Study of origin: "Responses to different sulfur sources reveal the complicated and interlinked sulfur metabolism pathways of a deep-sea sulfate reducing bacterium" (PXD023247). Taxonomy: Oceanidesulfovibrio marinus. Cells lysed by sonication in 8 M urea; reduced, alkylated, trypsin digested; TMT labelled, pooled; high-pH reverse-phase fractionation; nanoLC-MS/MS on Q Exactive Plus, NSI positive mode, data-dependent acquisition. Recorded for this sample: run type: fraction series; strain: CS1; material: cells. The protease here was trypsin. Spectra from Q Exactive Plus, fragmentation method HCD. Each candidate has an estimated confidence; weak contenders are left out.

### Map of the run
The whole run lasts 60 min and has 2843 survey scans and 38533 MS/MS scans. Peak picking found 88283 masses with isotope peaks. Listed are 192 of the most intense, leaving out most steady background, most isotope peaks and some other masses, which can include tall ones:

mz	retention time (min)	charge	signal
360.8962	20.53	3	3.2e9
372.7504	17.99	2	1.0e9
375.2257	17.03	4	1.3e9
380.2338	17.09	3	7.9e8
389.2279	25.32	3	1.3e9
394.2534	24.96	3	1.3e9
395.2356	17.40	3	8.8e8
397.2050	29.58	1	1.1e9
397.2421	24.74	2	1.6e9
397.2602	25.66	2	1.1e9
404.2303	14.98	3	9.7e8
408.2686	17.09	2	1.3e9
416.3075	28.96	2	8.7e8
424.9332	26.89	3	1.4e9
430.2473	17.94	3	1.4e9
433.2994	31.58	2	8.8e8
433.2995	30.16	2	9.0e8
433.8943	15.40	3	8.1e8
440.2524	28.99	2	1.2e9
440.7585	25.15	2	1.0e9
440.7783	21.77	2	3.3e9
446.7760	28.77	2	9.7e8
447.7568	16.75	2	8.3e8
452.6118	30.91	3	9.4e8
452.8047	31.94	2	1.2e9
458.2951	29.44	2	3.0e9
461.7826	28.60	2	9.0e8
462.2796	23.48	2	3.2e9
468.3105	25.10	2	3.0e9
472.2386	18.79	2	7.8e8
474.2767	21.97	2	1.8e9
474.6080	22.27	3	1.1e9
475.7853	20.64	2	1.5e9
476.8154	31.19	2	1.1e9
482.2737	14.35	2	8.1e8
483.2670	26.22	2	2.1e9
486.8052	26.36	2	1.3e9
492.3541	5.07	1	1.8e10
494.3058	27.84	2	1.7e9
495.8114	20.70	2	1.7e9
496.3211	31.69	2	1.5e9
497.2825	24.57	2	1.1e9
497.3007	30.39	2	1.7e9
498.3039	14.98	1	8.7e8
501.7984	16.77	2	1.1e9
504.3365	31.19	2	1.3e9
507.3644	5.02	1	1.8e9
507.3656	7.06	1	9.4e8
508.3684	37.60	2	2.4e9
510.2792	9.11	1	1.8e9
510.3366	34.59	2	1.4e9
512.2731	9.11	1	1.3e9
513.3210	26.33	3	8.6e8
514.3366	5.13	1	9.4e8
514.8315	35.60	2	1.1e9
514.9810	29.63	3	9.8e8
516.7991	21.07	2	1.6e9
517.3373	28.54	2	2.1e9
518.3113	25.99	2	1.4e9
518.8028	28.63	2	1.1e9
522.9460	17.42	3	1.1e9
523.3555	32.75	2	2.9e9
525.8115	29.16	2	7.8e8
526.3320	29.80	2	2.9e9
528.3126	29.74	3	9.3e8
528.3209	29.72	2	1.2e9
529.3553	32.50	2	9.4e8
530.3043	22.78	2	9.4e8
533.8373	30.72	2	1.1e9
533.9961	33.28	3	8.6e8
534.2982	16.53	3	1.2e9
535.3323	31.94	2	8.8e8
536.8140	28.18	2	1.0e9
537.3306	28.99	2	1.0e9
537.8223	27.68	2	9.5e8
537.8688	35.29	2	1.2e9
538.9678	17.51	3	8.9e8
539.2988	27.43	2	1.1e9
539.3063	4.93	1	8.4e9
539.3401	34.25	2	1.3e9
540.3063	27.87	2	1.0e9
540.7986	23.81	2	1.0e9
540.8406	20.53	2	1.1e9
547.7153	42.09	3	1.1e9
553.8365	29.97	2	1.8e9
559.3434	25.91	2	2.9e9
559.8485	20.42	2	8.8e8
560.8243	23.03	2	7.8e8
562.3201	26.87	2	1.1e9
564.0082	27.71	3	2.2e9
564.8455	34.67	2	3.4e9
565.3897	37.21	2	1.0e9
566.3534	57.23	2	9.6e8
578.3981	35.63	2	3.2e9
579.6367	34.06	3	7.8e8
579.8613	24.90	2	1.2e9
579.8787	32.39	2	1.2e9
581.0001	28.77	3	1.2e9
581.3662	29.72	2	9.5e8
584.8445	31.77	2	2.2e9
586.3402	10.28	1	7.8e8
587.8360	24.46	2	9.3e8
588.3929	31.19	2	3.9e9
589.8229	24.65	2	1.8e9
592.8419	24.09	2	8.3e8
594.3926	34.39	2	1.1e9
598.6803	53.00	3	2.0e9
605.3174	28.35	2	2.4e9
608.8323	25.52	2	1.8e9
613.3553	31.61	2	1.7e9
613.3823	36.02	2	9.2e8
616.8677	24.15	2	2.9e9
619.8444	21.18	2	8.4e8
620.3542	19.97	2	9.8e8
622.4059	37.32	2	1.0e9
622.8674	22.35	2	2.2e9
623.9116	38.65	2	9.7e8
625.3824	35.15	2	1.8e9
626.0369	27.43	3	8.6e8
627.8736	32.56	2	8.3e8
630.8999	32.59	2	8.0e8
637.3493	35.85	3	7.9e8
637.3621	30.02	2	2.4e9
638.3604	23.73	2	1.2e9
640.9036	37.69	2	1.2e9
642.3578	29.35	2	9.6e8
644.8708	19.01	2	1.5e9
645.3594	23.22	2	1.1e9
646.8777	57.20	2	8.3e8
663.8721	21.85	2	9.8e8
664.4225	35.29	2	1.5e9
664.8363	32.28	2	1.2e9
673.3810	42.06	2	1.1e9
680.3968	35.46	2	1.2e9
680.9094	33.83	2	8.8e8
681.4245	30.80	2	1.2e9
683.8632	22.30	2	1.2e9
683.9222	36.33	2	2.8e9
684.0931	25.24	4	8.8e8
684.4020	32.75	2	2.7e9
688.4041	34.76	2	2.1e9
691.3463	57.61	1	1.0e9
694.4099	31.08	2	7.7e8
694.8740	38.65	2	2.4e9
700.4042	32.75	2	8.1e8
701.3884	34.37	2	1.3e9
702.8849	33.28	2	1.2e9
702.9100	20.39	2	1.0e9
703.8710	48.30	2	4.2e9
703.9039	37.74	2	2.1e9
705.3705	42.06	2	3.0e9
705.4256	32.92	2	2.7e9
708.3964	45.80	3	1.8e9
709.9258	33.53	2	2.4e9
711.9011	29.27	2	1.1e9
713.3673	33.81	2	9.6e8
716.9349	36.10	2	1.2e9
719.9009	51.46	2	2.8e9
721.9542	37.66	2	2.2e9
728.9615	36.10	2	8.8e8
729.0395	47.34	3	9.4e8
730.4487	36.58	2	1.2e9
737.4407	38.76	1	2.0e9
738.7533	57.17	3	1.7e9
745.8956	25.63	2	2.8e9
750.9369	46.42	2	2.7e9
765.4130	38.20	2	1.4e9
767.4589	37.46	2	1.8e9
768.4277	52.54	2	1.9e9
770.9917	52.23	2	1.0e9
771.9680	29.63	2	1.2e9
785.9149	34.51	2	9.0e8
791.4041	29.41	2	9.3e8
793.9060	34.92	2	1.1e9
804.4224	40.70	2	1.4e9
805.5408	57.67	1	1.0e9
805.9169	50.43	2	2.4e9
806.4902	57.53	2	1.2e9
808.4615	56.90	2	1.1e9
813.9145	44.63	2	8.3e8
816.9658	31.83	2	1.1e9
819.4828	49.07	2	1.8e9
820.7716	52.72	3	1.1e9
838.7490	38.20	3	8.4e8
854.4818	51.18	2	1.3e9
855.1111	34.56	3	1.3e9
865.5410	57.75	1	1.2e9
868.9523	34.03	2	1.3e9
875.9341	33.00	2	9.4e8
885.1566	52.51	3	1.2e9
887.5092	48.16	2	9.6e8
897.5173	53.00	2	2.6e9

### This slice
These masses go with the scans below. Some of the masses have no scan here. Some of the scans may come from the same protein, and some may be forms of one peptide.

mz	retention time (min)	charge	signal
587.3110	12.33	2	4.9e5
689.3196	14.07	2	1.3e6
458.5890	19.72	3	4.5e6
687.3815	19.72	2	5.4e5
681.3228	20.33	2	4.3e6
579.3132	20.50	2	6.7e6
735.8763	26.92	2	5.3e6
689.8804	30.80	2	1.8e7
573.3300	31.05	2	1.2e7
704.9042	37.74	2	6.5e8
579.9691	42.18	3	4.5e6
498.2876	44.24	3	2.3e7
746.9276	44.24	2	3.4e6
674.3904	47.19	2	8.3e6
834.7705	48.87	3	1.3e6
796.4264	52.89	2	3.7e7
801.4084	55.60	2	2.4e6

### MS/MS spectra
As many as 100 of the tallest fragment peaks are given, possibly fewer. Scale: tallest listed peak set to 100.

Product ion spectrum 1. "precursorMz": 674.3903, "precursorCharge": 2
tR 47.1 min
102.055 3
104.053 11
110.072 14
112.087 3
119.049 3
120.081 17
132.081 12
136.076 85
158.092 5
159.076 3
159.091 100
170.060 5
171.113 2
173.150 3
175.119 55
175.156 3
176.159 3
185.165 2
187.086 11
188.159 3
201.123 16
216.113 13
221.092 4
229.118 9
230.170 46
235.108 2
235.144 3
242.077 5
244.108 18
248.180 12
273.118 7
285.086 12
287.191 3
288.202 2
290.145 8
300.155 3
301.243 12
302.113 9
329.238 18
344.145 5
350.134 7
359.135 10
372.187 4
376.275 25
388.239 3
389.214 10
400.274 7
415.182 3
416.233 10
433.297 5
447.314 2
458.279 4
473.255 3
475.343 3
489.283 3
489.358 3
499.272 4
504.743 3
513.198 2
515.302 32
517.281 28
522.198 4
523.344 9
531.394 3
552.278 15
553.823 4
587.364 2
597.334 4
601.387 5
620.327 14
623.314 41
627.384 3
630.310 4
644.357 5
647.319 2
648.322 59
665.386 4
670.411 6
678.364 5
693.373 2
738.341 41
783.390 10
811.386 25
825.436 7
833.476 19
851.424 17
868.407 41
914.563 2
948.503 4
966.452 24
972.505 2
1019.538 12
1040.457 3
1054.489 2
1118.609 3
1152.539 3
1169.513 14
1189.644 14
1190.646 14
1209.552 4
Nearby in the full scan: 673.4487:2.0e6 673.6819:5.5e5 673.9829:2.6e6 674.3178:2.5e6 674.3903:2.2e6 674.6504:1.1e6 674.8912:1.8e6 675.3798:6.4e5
ID: (+229.16)-VADYFFK(+229.16)
Probability correct: 0.99
Source protein: Response regulator (DQK91_04805, A0A6P1ZK73)
Fragment assignments:
376.275  y1 +K(+229.16)
523.344  y2 +F
670.411  y3 +F
833.476  y4 +Y
948.503  y5 +D
1019.538  y6 +A
329.238  b1 +(+229.16)-V
400.274  b2 +A
515.302  b3 +D
678.364  b4 +Y
825.436  b5 +F
972.505  b6 +F
301.243  a1
665.386  precursor-H2O++
350.134  internal-ADY
120.081  Imm-F
136.076  Imm-Y
230.170  whole tag
Likely co-fragmented peptide: (+229.16)-GETMYGWDIDAYVDR, charge 3, m/z 673.98; its peaks: y1 175.119, y2 290.145, y3 389.214, b2 416.233, b3 517.281, y4 552.278, y5 623.314, b4 648.322, y6 738.341, b5 811.386, y7 851.424, b6 868.407, y8 966.452, b7 1054.489, b8 1169.513, y10 1209.552

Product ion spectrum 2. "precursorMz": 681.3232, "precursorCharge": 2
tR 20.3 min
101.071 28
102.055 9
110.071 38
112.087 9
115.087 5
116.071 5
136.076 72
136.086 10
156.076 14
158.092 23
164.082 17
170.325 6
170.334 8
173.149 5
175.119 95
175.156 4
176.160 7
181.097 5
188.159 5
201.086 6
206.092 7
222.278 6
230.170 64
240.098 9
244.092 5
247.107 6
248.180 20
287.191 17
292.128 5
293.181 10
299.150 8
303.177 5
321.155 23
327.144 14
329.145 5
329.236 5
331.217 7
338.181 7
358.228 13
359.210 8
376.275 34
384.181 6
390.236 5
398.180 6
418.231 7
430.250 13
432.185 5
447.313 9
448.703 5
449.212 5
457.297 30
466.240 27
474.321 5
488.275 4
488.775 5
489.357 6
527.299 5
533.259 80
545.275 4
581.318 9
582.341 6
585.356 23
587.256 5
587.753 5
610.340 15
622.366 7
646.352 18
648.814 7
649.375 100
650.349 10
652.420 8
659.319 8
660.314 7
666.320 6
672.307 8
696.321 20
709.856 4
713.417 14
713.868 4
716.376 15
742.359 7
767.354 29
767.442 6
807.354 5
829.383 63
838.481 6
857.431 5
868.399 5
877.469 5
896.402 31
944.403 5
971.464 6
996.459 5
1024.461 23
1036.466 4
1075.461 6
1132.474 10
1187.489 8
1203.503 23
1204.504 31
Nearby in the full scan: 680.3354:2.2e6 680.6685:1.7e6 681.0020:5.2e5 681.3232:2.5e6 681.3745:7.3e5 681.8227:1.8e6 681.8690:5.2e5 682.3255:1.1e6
ID: (+229.16)-GMDYAEQYR
Probability correct: 0.99
Source protein: Hypoxanthine phosphoribosyltransferase (hpt, A0A6P1ZIJ2)
Fragment assignments:
175.119  y1 +R
338.181  y2 +Y
466.240  y3 +Q
666.320  y5 +AE
829.383  y6 +Y
944.403  y7 +D
287.191  b1 +(+229.16)-G
418.231  b2 +M
533.259  b3 +D
696.321  b4 +Y
767.354  b5 +A
896.402  b6 +E
1024.461  b7 +Q
158.092  y1-NH3
321.155  y2-NH3
449.212  y3-NH3
390.236  a2
996.459  a7
329.145  internal-AEQ
101.071  Imm-Q
102.055  Imm-E
112.087  Imm-R-NH3
136.076  Imm-Y
230.170  whole tag

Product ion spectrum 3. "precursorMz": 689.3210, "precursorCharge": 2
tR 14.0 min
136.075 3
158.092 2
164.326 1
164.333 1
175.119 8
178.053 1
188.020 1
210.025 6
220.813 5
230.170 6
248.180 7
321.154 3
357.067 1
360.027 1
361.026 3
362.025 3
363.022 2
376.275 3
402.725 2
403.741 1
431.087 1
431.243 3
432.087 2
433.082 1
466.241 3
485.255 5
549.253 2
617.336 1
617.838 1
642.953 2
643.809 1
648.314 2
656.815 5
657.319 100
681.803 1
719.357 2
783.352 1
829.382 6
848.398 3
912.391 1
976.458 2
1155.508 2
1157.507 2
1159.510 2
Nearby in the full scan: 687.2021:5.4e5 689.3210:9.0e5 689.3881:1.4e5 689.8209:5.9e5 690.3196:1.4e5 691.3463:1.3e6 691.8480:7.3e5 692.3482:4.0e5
Relative to scan 2, the neutral mass is about 16.00 Da heavier. Shared peaks include scan 2's y1, y3 and y6. Moved by the same mass: that scan's b3 to 549.253, b5 to 783.352, b6 to 912.391.
ID: (+229.16)-GM(+15.99)DYAEQYR
Probability correct: 0.55
Source protein: Hypoxanthine phosphoribosyltransferase (hpt, A0A6P1ZIJ2), if the peptide is right
Fragment assignments:
175.119  y1 +R
466.241  y3 +QY
829.382  y6 +YAE
549.253  b3 +(+229.16)-GM(+15.99)D
783.352  b5 +YA
912.391  b6 +E
158.092  y1-NH3
321.154  y2-NH3
648.314  y5-H2O
485.255  b3-CH4SO
719.357  b5-CH4SO
848.398  b6-CH4SO
976.458  b7-CH4SO
657.319  precursor-CH4SO++
136.075  Imm-Y
230.170  whole tag

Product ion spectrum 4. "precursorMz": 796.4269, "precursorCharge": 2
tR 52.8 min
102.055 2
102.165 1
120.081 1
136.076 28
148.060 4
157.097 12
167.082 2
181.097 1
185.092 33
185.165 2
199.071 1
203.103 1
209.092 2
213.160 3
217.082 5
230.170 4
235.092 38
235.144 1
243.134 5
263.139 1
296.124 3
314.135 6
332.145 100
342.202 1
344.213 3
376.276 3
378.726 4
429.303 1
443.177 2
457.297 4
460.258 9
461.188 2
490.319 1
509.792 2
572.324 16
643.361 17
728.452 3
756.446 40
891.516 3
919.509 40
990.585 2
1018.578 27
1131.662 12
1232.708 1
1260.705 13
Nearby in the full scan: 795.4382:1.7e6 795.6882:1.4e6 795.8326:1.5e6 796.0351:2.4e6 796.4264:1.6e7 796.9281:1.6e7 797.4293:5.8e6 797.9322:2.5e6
ID: (+229.16)-NLDALYVLEPSE
Probability correct: 0.99
Source protein: Hypoxanthine phosphoribosyltransferase (hpt, A0A6P1ZIJ2)
Fragment assignments:
148.060  y1 +E
235.092  y2 +S
332.145  y3 +P
461.188  y4 +E
344.213  b1 +(+229.16)-N
457.297  b2 +L
572.324  b3 +D
643.361  b4 +A
756.446  b5 +L
919.509  b6 +Y
1018.578  b7 +V
1131.662  b8 +L
1260.705  b9 +E
217.082  y2-H2O
314.135  y3-H2O
443.177  y4-H2O
429.303  a2
728.452  a5
891.516  a6
990.585  a7
1232.708  a9
157.097  internal-PS-CO
167.082  internal-PS-H2O
185.092  internal-PS
185.165  internal-VL-CO
213.160  internal-VL
235.144  internal-YV-CO
243.134  internal-LE
263.139  internal-YV
342.202  internal-VLE
102.055  Imm-E
136.076  Imm-Y
230.170  whole tag

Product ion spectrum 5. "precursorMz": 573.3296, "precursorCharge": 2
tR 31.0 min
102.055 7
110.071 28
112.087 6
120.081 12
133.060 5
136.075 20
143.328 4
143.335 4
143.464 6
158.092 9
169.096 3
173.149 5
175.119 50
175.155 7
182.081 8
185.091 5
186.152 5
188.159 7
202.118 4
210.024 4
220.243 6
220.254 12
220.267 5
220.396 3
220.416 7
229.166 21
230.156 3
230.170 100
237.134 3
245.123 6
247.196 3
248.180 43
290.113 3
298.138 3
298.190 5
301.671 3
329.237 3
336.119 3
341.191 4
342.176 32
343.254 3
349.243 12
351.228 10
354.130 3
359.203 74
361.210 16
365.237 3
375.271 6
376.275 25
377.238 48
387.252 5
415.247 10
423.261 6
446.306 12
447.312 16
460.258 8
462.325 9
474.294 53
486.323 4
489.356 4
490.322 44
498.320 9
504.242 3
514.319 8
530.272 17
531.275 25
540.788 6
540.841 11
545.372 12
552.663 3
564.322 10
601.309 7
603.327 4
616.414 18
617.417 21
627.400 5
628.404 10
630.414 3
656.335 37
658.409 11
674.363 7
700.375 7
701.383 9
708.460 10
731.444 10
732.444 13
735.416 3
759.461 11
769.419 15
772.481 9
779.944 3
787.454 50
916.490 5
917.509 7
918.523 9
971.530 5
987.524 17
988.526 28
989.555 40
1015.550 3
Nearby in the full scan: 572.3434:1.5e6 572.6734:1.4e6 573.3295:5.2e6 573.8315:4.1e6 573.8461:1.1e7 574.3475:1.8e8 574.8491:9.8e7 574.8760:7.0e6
ID: (+229.16)-FLPAEPSR
Probability correct: 0.65
Source protein: PilZ domain-containing protein (DQK91_20815, A0A6P1ZA20), if the peptide is right
Fragment assignments:
175.119  y1 +R
359.203  y3 +PS
656.335  y6 +PAE
769.419  y7 +L
377.238  b1 +(+229.16)-F
490.322  b2 +L
658.409  b4 +PA
787.454  b5 +E
971.530  b7 +PS
158.092  y1-NH3
245.123  y2-NH3
341.191  y3-H2O
342.176  y3-NH3
349.243  a1
462.325  a2
630.414  a4
759.461  a5
564.322  precursor-H2O++
298.138  internal-PAE
102.055  Imm-E
112.087  Imm-R-NH3
120.081  Imm-F
230.170  whole tag

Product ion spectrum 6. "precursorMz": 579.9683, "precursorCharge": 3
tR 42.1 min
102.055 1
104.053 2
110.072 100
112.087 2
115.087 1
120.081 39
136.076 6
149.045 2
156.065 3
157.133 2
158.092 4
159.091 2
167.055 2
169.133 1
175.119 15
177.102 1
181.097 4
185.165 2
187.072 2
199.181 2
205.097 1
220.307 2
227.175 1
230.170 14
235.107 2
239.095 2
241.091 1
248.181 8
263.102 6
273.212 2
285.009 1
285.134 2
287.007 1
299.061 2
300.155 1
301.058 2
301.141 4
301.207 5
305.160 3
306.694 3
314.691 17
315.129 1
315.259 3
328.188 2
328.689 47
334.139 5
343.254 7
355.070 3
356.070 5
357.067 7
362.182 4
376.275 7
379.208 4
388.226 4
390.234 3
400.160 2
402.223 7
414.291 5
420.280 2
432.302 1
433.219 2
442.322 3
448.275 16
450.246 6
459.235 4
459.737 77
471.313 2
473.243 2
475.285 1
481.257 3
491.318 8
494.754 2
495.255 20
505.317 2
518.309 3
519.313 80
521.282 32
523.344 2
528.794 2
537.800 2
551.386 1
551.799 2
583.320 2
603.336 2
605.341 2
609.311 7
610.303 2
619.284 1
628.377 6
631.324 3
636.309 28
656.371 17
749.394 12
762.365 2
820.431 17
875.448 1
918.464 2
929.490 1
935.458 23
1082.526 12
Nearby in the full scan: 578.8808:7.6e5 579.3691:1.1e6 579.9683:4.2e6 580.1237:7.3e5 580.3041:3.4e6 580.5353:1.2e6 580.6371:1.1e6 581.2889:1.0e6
ID: (+229.16)-AFAHFDAIDAAGFR
Probability correct: 0.99
Source protein: Collagenase-like protease, PrtC family (E8L03_17275, A0ABX6NIU3)
Fragment assignments:
175.119  y1 +R
379.208  y3 +GF
450.246  y4 +A
521.282  y5 +A
636.309  y6 +D
749.394  y7 +I
820.431  y8 +A
935.458  y9 +D
1082.526  y10 +F
301.207  b1 +(+229.16)-A
448.275  b2 +F
519.313  b3 +A
656.371  b4 +H
328.689  b4++
402.223  b5++ +F
918.464  b6 +D
459.737  b6++
495.255  b7++ +A
551.799  b8++ +I
609.311  b9++ +D
158.092  y1-NH3
305.160  y2-NH3
362.182  y3-NH3
433.219  y4-NH3
619.284  y6-NH3
273.212  a1
420.280  a2
491.318  a3
628.377  a4
177.102  internal-GF-CO
187.072  internal-DA
205.097  internal-GF
235.107  internal-FD-CO
263.102  internal-FD
285.134  internal-HF
300.155  internal-DAI
315.129  internal-DAAG
334.139  internal-FDA
400.160  internal-HFD
110.072  Imm-H
112.087  Imm-R-NH3
120.081  Imm-F
230.170  whole tag

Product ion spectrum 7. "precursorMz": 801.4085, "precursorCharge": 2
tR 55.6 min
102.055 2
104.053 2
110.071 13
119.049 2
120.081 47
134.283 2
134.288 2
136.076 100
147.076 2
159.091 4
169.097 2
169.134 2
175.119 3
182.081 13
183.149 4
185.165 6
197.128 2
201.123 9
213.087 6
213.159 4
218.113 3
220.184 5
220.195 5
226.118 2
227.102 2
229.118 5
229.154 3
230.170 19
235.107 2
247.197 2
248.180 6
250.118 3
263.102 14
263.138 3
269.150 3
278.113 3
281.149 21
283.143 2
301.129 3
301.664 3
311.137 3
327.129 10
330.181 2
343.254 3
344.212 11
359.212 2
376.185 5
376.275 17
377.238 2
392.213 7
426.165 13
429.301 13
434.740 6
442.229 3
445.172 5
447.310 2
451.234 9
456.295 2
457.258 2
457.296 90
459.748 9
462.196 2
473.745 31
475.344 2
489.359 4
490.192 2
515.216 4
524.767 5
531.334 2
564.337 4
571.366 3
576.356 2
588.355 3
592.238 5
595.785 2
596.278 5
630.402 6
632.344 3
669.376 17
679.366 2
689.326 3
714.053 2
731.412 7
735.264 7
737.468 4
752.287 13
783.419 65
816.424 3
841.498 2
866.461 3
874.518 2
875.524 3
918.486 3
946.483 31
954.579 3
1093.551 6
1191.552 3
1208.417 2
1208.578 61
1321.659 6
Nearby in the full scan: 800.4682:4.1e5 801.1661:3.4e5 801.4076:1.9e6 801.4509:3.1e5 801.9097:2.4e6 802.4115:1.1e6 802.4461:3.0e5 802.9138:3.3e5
ID: (+229.16)-NIPDNYFDIVY
Probability correct: 0.99
Source protein: Methyltransferase domain-containing protein (E8L03_13070, A0ABX6NGP2)
Fragment assignments:
182.081  y1 +Y
281.149  y2 +V
344.212  b1 +(+229.16)-N
457.296  b2 +I
669.376  b4 +PD
783.419  b5 +N
946.483  b6 +Y
1093.551  b7 +F
1208.578  b8 +D
1321.659  b9 +I
263.138  y2-H2O
1191.552  b8-NH3
429.301  a2
918.486  a6
185.165  internal-IV-CO
201.123  internal-DI-CO
213.087  internal-PD
213.159  internal-IV
229.118  internal-DI
235.107  internal-FD-CO
250.118  internal-NY-CO
263.102  internal-FD
278.113  internal-NY
283.143  internal-YF-CO
311.137  internal-YF
327.129  internal-PDN
376.185  internal-FDI
426.165  internal-YFD
490.192  internal-PDNY
752.287  internal-PDNYFD
120.081  Imm-F
136.076  Imm-Y
230.170  whole tag

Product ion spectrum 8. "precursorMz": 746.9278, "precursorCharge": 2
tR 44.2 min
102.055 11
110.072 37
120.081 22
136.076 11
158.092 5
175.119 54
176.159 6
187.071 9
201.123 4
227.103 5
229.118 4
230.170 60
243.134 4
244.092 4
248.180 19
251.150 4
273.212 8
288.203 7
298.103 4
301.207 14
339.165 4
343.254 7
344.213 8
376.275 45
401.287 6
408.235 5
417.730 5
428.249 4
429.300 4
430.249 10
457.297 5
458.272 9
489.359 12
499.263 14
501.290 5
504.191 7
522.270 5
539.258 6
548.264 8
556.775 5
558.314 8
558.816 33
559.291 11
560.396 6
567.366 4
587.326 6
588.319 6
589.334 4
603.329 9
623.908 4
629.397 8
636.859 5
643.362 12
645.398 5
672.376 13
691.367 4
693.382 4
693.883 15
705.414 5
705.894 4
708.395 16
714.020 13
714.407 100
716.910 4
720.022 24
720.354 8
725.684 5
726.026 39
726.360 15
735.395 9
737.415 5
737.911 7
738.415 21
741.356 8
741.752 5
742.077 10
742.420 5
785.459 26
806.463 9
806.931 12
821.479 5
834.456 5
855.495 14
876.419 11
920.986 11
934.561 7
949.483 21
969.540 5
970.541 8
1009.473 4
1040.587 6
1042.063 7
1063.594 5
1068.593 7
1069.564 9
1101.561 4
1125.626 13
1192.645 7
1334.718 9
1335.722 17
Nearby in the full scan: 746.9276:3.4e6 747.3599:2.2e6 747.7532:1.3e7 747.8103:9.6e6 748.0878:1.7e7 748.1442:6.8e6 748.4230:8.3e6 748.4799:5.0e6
ID: (+229.16)-AEELLPWHLR
Probability correct: 0.99
Source protein: LysR family transcriptional regulator (DQK91_04885, A0A6P1ZP50)
Fragment assignments:
175.119  y1 +R
288.203  y2 +L
708.395  y5 +PWH
821.479  y6 +L
934.561  y7 +L
1063.594  y8 +E
1192.645  y9 +E
301.207  b1 +(+229.16)-A
430.249  b2 +E
559.291  b3 +E
672.376  b4 +L
785.459  b5 +L
1068.593  b7 +PW
603.329  b8++ +H
158.092  y1-NH3
408.235  y3-NH3
691.367  y5-NH3
588.319  y9-NH3++
273.212  a1
738.415  precursor-NH3++
102.055  Imm-E
110.072  Imm-H
230.170  whole tag
Likely co-fragmented peptide: (+229.16)-LYRPIEDGVNPEVELLR, charge 3, m/z 747.76; its peaks: y3 401.287, y5 629.397, y7 855.495, y8 969.540, y10 1125.626

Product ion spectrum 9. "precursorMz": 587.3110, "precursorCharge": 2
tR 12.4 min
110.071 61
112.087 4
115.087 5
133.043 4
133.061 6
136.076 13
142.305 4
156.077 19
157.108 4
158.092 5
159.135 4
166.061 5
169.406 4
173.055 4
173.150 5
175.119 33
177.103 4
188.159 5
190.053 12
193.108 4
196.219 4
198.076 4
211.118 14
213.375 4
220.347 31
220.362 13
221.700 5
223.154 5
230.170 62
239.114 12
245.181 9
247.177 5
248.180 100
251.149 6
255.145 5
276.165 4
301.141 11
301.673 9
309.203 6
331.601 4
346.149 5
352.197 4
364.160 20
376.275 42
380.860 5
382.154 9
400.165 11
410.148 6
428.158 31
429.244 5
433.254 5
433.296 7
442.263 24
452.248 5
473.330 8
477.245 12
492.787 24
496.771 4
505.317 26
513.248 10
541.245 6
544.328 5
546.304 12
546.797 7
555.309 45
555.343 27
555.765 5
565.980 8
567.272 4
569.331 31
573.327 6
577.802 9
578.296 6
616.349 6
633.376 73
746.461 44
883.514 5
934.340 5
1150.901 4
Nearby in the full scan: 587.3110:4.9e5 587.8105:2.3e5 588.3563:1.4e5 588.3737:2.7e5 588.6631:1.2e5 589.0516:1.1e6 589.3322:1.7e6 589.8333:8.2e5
ID: (+42.01)-M(+15.99)THLQEK(+229.16)
Probability correct: 0.99
Source protein: Methyltransferase domain-containing protein (E8L03_13070, A0ABX6NGP2)
Fragment assignments:
376.275  y1 +K(+229.16)
505.317  y2 +E
633.376  y3 +Q
746.461  y4 +L
883.514  y5 +H
442.263  y5++
492.787  y6++ +T
190.053  b1 +(+42.01)-M(+15.99)
428.158  b3 +TH
541.245  b4 +L
616.349  y3-NH3
433.254  y5-H2O++
364.160  b3-CH4SO
410.148  b3-H2O
477.245  b4-CH4SO
400.165  a3
513.248  a4
555.309  precursor-CH4SO++
352.197  internal-THL
110.071  Imm-H
230.170  whole tag

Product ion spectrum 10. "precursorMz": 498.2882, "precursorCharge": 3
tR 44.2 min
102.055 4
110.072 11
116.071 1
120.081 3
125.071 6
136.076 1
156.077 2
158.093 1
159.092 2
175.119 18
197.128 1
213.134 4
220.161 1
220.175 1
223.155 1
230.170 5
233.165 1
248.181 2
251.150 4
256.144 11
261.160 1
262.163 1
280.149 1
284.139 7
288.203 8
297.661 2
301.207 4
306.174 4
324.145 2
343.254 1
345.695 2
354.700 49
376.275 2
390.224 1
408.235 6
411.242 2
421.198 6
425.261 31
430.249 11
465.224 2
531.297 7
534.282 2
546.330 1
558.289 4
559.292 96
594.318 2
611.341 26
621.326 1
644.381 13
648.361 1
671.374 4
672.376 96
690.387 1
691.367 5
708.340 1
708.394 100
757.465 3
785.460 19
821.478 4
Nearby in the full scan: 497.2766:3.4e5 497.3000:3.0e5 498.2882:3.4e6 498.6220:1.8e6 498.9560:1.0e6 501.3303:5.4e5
The same neutral mass as scan 8, at another charge and at about the same time. Shared peaks include scan 8's b2, b3, b4, b5, y1, y2, y5 and y6.
ID: (+229.16)-AEELLPWHLR
Probability correct: 0.99
Source protein: LysR family transcriptional regulator (DQK91_04885, A0A6P1ZP50)
Fragment assignments:
175.119  y1 +R
288.203  y2 +L
425.261  y3 +H
213.134  y3++
611.341  y4 +W
306.174  y4++
708.394  y5 +P
354.700  y5++
821.478  y6 +L
411.242  y6++
301.207  b1 +(+229.16)-A
430.249  b2 +E
559.292  b3 +E
672.376  b4 +L
785.460  b5 +L
158.093  y1-NH3
408.235  y3-NH3
594.318  y4-NH3
297.661  y4-NH3++
691.367  y5-NH3
531.297  a3
644.381  a4
757.465  a5
223.155  internal-HL-CO
251.150  internal-HL
256.144  internal-PW-CO
284.139  internal-PW
324.145  internal-WH
421.198  internal-PWH
534.282  internal-LPWH
102.055  Imm-E
110.072  Imm-H
159.092  Imm-W
230.170  whole tag

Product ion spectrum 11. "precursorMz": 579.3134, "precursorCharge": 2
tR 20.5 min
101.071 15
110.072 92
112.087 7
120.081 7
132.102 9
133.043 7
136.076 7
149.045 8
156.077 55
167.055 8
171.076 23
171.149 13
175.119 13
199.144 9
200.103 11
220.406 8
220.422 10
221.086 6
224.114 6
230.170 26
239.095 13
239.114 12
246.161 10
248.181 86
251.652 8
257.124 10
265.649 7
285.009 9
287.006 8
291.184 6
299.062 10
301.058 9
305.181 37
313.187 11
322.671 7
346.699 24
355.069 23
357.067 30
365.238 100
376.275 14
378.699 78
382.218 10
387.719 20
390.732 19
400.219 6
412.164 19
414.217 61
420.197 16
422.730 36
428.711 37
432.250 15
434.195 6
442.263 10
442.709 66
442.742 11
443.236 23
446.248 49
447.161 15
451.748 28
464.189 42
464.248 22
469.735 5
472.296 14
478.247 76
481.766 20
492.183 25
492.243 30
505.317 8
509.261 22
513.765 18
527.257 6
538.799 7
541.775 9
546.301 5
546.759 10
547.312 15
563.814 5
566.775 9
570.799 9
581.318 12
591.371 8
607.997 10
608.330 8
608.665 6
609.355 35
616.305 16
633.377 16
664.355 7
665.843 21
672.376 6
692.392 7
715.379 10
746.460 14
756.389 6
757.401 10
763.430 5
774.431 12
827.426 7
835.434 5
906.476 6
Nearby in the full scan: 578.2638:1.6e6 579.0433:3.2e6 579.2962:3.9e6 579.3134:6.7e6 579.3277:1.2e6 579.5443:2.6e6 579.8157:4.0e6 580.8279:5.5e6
Relative to scan 9, this peptide measures about 16.00 Da lighter. The peaks in common include scan 9's y1, y2, y3, y4 and y5++. Moved by the same mass: scan 9's b3 to 412.164.
ID: (+42.01)-MTHLQEK(+229.16)
Probability correct: 0.90
Source protein: Methyltransferase domain-containing protein (E8L03_13070, A0ABX6NGP2)
Fragment assignments:
376.275  y1 +K(+229.16)
505.317  y2 +E
633.377  y3 +Q
746.460  y4 +L
442.263  y5++ +H
412.164  b3 +(+42.01)-MTH
570.799  precursor-NH3++
101.071  Imm-Q
110.072  Imm-H
230.170  whole tag

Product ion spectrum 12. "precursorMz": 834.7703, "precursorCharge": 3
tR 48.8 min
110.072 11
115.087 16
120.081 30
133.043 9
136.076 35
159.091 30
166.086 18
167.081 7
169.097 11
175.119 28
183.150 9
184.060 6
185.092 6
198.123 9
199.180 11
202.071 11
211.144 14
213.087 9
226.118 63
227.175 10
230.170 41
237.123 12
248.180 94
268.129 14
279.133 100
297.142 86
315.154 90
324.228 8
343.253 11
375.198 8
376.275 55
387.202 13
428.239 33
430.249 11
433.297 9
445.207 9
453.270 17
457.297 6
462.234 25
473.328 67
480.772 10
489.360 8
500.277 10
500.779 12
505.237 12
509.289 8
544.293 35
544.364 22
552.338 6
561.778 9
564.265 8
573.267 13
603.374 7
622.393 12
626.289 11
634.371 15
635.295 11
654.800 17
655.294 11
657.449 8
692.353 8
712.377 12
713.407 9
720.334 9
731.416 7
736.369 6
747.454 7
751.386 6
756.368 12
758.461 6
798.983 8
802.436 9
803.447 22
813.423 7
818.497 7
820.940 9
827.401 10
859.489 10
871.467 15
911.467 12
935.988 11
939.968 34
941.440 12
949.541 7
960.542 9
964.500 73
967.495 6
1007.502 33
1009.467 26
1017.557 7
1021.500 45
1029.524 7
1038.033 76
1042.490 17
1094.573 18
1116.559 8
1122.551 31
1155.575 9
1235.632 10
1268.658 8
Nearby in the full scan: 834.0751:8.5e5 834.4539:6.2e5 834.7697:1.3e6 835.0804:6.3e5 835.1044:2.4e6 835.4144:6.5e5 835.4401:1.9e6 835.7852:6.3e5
ID: (+229.16)-LDYDSEGLILLTNNGELTHR
Probability correct: 0.45
Source protein: Pseudouridine synthase (DQK91_06210, A0A6P1ZKE2), if the peptide is right
Fragment assignments:
175.119  y1 +R
712.377  y6
343.253  b1 +(+229.16)-L
736.369  b4 +DYD
1009.467  b7 +SEG
1122.551  b8 +L
1235.632  b9 +I
110.072  Imm-H
136.076  Imm-Y
230.170  whole tag

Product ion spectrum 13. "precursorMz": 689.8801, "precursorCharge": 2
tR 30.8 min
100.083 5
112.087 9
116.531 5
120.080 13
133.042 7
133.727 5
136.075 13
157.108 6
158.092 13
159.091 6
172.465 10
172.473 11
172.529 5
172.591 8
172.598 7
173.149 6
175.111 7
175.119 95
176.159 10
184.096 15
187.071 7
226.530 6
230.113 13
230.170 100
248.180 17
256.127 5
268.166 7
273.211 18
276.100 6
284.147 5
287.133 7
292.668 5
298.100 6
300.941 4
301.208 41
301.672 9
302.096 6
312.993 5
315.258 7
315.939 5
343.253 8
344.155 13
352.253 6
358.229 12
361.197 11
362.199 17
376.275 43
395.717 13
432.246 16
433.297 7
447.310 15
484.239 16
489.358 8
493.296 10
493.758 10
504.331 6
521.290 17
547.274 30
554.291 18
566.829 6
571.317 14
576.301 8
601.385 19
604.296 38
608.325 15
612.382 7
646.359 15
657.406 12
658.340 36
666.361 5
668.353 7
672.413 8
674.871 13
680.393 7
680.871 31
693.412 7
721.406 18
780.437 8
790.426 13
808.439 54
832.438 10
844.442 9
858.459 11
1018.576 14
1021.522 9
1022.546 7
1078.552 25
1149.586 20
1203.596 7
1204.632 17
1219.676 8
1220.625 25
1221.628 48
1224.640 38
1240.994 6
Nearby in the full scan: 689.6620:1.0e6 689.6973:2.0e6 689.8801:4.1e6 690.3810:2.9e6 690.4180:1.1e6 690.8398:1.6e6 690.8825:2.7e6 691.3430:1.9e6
ID: (+229.16)-AGYSLSPLGER
Probability correct: 0.99
Source protein: LysR family transcriptional regulator (DQK91_04885, A0A6P1ZP50)
Fragment assignments:
175.119  y1 +R
571.317  y5
658.340  y6 +S
858.459  y8 +SL
1021.522  y9 +Y
1078.552  y10 +G
301.208  b1 +(+229.16)-A
358.229  b2 +G
521.290  b3 +Y
608.325  b4 +S
721.406  b5 +L
808.439  b6 +S
1018.576  b8 +PL
1204.632  b10 +GE
157.108  y1-H2O
158.092  y1-NH3
287.133  y2-NH3
344.155  y3-NH3
554.291  y5-NH3
790.426  b6-H2O
273.211  a1
493.296  a3
693.412  a5
680.871  precursor-H2O++
268.166  internal-PLG
112.087  Imm-R-NH3
136.075  Imm-Y
230.170  whole tag

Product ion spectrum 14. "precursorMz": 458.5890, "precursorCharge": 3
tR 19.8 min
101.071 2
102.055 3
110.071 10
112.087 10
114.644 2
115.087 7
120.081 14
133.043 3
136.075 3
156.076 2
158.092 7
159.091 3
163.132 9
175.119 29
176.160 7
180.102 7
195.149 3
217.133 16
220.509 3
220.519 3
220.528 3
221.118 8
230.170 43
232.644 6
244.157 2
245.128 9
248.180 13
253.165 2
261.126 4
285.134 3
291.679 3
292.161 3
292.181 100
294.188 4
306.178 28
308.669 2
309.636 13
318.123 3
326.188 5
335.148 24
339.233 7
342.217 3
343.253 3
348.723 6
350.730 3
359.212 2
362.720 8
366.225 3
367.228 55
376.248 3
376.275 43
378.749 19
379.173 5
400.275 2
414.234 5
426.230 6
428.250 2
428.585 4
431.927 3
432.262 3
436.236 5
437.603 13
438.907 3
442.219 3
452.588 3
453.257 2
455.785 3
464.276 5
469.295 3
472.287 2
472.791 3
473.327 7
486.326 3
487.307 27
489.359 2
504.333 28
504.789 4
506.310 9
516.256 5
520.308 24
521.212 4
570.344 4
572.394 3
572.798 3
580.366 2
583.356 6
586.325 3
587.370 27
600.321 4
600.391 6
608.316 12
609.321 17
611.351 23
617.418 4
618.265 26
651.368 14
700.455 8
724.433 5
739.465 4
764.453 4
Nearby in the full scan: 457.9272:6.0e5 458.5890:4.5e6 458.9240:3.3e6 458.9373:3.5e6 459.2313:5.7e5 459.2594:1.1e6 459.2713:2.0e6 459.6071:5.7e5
ID: (+229.16)-LGSLRPGEC(+57.02)R
Probability correct: 0.99
Source protein: Pseudouridine synthase (DQK91_06210, A0A6P1ZKE2)
Fragment assignments:
175.119  y1 +R
335.148  y2 +C(+57.02)
521.212  y4 +GE
618.265  y5 +P
309.636  y5++
516.256  y9++
343.253  b1 +(+229.16)-L
400.275  b2 +G
487.307  b3 +S
600.391  b4 +L
378.749  b5++ +R
455.785  b7++ +PG
520.308  b8++ +E
600.321  b9++ +C(+57.02)
158.092  y1-NH3
318.123  y2-NH3
379.173  y6-NH3++
469.295  b3-H2O
739.465  b5-NH3
572.394  a4
452.588  precursor-H2O+++
102.055  Imm-E
112.087  Imm-R-NH3
133.043  Imm-C(cam)
230.170  whole tag
Likely co-fragmented peptide: (+229.16)-HPFIM(+15.99)QK(+229.16), charge 3, m/z 458.94; its peaks: y1 376.275, y2 504.333, b3 611.351, y3 651.368, b4 724.433, y4 764.453

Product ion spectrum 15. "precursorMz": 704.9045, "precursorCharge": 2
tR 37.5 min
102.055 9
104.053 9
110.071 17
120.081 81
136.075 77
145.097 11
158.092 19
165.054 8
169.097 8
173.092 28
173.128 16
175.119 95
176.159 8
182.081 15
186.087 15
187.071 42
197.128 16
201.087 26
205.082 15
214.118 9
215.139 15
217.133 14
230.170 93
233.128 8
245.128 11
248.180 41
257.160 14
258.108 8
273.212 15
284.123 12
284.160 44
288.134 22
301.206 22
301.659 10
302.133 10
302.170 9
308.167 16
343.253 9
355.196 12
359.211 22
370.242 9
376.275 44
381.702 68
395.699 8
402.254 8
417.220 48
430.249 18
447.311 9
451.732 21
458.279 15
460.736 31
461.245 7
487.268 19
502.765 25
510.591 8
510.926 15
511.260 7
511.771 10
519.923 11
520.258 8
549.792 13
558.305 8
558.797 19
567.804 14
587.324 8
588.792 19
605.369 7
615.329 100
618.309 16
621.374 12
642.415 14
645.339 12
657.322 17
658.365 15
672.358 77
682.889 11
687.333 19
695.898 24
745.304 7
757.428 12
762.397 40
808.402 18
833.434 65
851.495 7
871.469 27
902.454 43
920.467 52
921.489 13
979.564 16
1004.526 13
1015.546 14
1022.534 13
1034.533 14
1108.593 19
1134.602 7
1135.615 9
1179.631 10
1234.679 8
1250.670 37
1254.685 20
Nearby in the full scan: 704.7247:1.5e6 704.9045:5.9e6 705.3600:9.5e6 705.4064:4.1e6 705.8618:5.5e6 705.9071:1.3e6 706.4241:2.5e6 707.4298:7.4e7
ID: (+229.16)-AEGASYLTLVR
Probability correct: 0.99
Source protein: SnoaL-like domain-containing protein (E8L03_19715, A0ABX6NK71)
Fragment assignments:
175.119  y1 +R
851.495  y7
979.564  y9 +GA
1108.593  y10 +E
301.206  b1 +(+229.16)-A
430.249  b2 +E
487.268  b3 +G
558.305  b4 +A
645.339  b5 +S
808.402  b6 +Y
921.489  b7 +L
1022.534  b8 +T
1135.615  b9 +L
1234.679  b10 +V
158.092  y1-NH3
257.160  y2-NH3
370.242  y3-NH3
1004.526  b8-H2O
273.212  a1
402.254  a2
695.898  precursor-H2O++
258.108  internal-EGA
102.055  Imm-E
136.075  Imm-Y
230.170  whole tag

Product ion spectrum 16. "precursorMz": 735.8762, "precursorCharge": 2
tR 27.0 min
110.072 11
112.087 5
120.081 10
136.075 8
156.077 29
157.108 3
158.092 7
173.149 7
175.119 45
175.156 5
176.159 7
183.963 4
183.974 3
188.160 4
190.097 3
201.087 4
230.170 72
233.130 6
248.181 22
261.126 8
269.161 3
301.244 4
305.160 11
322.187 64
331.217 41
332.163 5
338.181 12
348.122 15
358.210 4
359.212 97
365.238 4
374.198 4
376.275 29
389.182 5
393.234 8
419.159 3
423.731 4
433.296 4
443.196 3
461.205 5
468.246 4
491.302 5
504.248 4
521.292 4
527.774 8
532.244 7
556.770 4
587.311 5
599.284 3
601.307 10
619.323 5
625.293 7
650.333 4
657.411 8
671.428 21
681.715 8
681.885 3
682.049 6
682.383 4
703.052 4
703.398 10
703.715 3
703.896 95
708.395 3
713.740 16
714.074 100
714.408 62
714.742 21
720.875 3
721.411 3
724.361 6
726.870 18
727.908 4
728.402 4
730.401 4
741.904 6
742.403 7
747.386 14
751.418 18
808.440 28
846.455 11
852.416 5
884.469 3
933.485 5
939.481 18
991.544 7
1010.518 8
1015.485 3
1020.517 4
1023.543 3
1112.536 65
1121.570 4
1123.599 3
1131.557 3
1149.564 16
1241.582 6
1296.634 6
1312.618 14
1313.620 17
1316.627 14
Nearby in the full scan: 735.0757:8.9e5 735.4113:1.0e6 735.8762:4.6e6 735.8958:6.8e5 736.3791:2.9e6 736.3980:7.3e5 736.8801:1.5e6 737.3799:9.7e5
ID: (+229.16)-EPYQVSSEFR
Probability correct: 0.99
Source protein: Glycosyltransferase family 2 protein (E8L03_01835, A0ABX6NAX1)
Fragment assignments:
175.119  y1 +R
322.187  y2 +F
625.293  y5 +SSE
724.361  y6 +V
852.416  y7 +Q
1015.485  y8 +Y
1112.536  y9 +P
556.770  y9++
359.212  b1 +(+229.16)-E
619.323  b3 +PY
747.386  b4 +Q
846.455  b5 +V
933.485  b6 +S
1020.517  b7 +S
1149.564  b8 +E
1296.634  b9 +F
157.108  y1-H2O
158.092  y1-NH3
305.160  y2-NH3
1131.557  b8-H2O
331.217  a1
1121.570  a8
726.870  precursor-H2O++
389.182  internal-PYQ
112.087  Imm-R-NH3
120.081  Imm-F
136.075  Imm-Y
230.170  whole tag

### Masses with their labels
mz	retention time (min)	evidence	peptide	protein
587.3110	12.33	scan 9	(+42.01)-M(+15.99)THLQEK(+229.16)	Methyltransferase domain-containing protein (A0ABX6NGP2)
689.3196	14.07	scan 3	(+229.16)-GM(+15.99)DYAEQYR (uncertain)	hpt, if the peptide is right
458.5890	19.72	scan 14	(+229.16)-LGSLRPGEC(+57.02)R	Pseudouridine synthase (A0A6P1ZKE2)
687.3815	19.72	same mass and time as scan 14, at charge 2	(+229.16)-LGSLRPGEC(+57.02)R	Pseudouridine synthase (A0A6P1ZKE2)
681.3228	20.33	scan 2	(+229.16)-GMDYAEQYR	hpt
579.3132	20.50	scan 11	(+42.01)-MTHLQEK(+229.16)	Methyltransferase domain-containing protein (A0ABX6NGP2)
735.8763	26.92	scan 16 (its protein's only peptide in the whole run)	(+229.16)-EPYQVSSEFR	Glycosyltransferase family 2 protein (A0ABX6NAX1) (rests on one peptide)
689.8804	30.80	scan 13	(+229.16)-AGYSLSPLGER	LysR family transcriptional regulator (A0A6P1ZP50)
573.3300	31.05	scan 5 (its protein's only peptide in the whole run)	(+229.16)-FLPAEPSR (uncertain)	PilZ domain-containing protein (A0A6P1ZA20), if the peptide is right (rests on one peptide)
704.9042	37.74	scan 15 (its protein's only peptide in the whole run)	(+229.16)-AEGASYLTLVR	SnoaL-like domain-containing protein (A0ABX6NK71) (rests on one peptide)
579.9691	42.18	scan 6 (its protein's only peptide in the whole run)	(+229.16)-AFAHFDAIDAAGFR	Collagenase-like protease, PrtC family (A0ABX6NIU3) (rests on one peptide)
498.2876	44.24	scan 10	(+229.16)-AEELLPWHLR	LysR family transcriptional regulator (A0A6P1ZP50)
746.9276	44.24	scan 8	(+229.16)-AEELLPWHLR	LysR family transcriptional regulator (A0A6P1ZP50)
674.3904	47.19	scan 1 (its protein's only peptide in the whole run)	(+229.16)-VADYFFK(+229.16)	Response regulator (A0A6P1ZK73) (rests on one peptide)
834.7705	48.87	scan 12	(+229.16)-LDYDSEGLILLTNNGELTHR (only a guess)	Pseudouridine synthase (A0A6P1ZKE2), if the peptide is right
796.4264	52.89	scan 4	(+229.16)-NLDALYVLEPSE	hpt
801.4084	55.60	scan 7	(+229.16)-NIPDNYFDIVY	Methyltransferase domain-containing protein (A0ABX6NGP2)

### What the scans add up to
- Scans 2 and 4: 2 peptides of Hypoxanthine phosphoribosyltransferase (hpt, A0A6P1ZIJ2). These scans cover residues 156-176 of its 176 residues. Scan 3 may belong here too.
- Scans 7, 9 and 11: 2 peptides of Methyltransferase domain-containing protein (E8L03_13070, A0ABX6NGP2). These scans cover residues 1-7 and 133-143 of its 258 residues.
- Scans 8, 10 and 13: 2 peptides of LysR family transcriptional regulator (DQK91_04885, A0A6P1ZP50). These scans cover residues 58-68 and 88-97 of its 104 residues.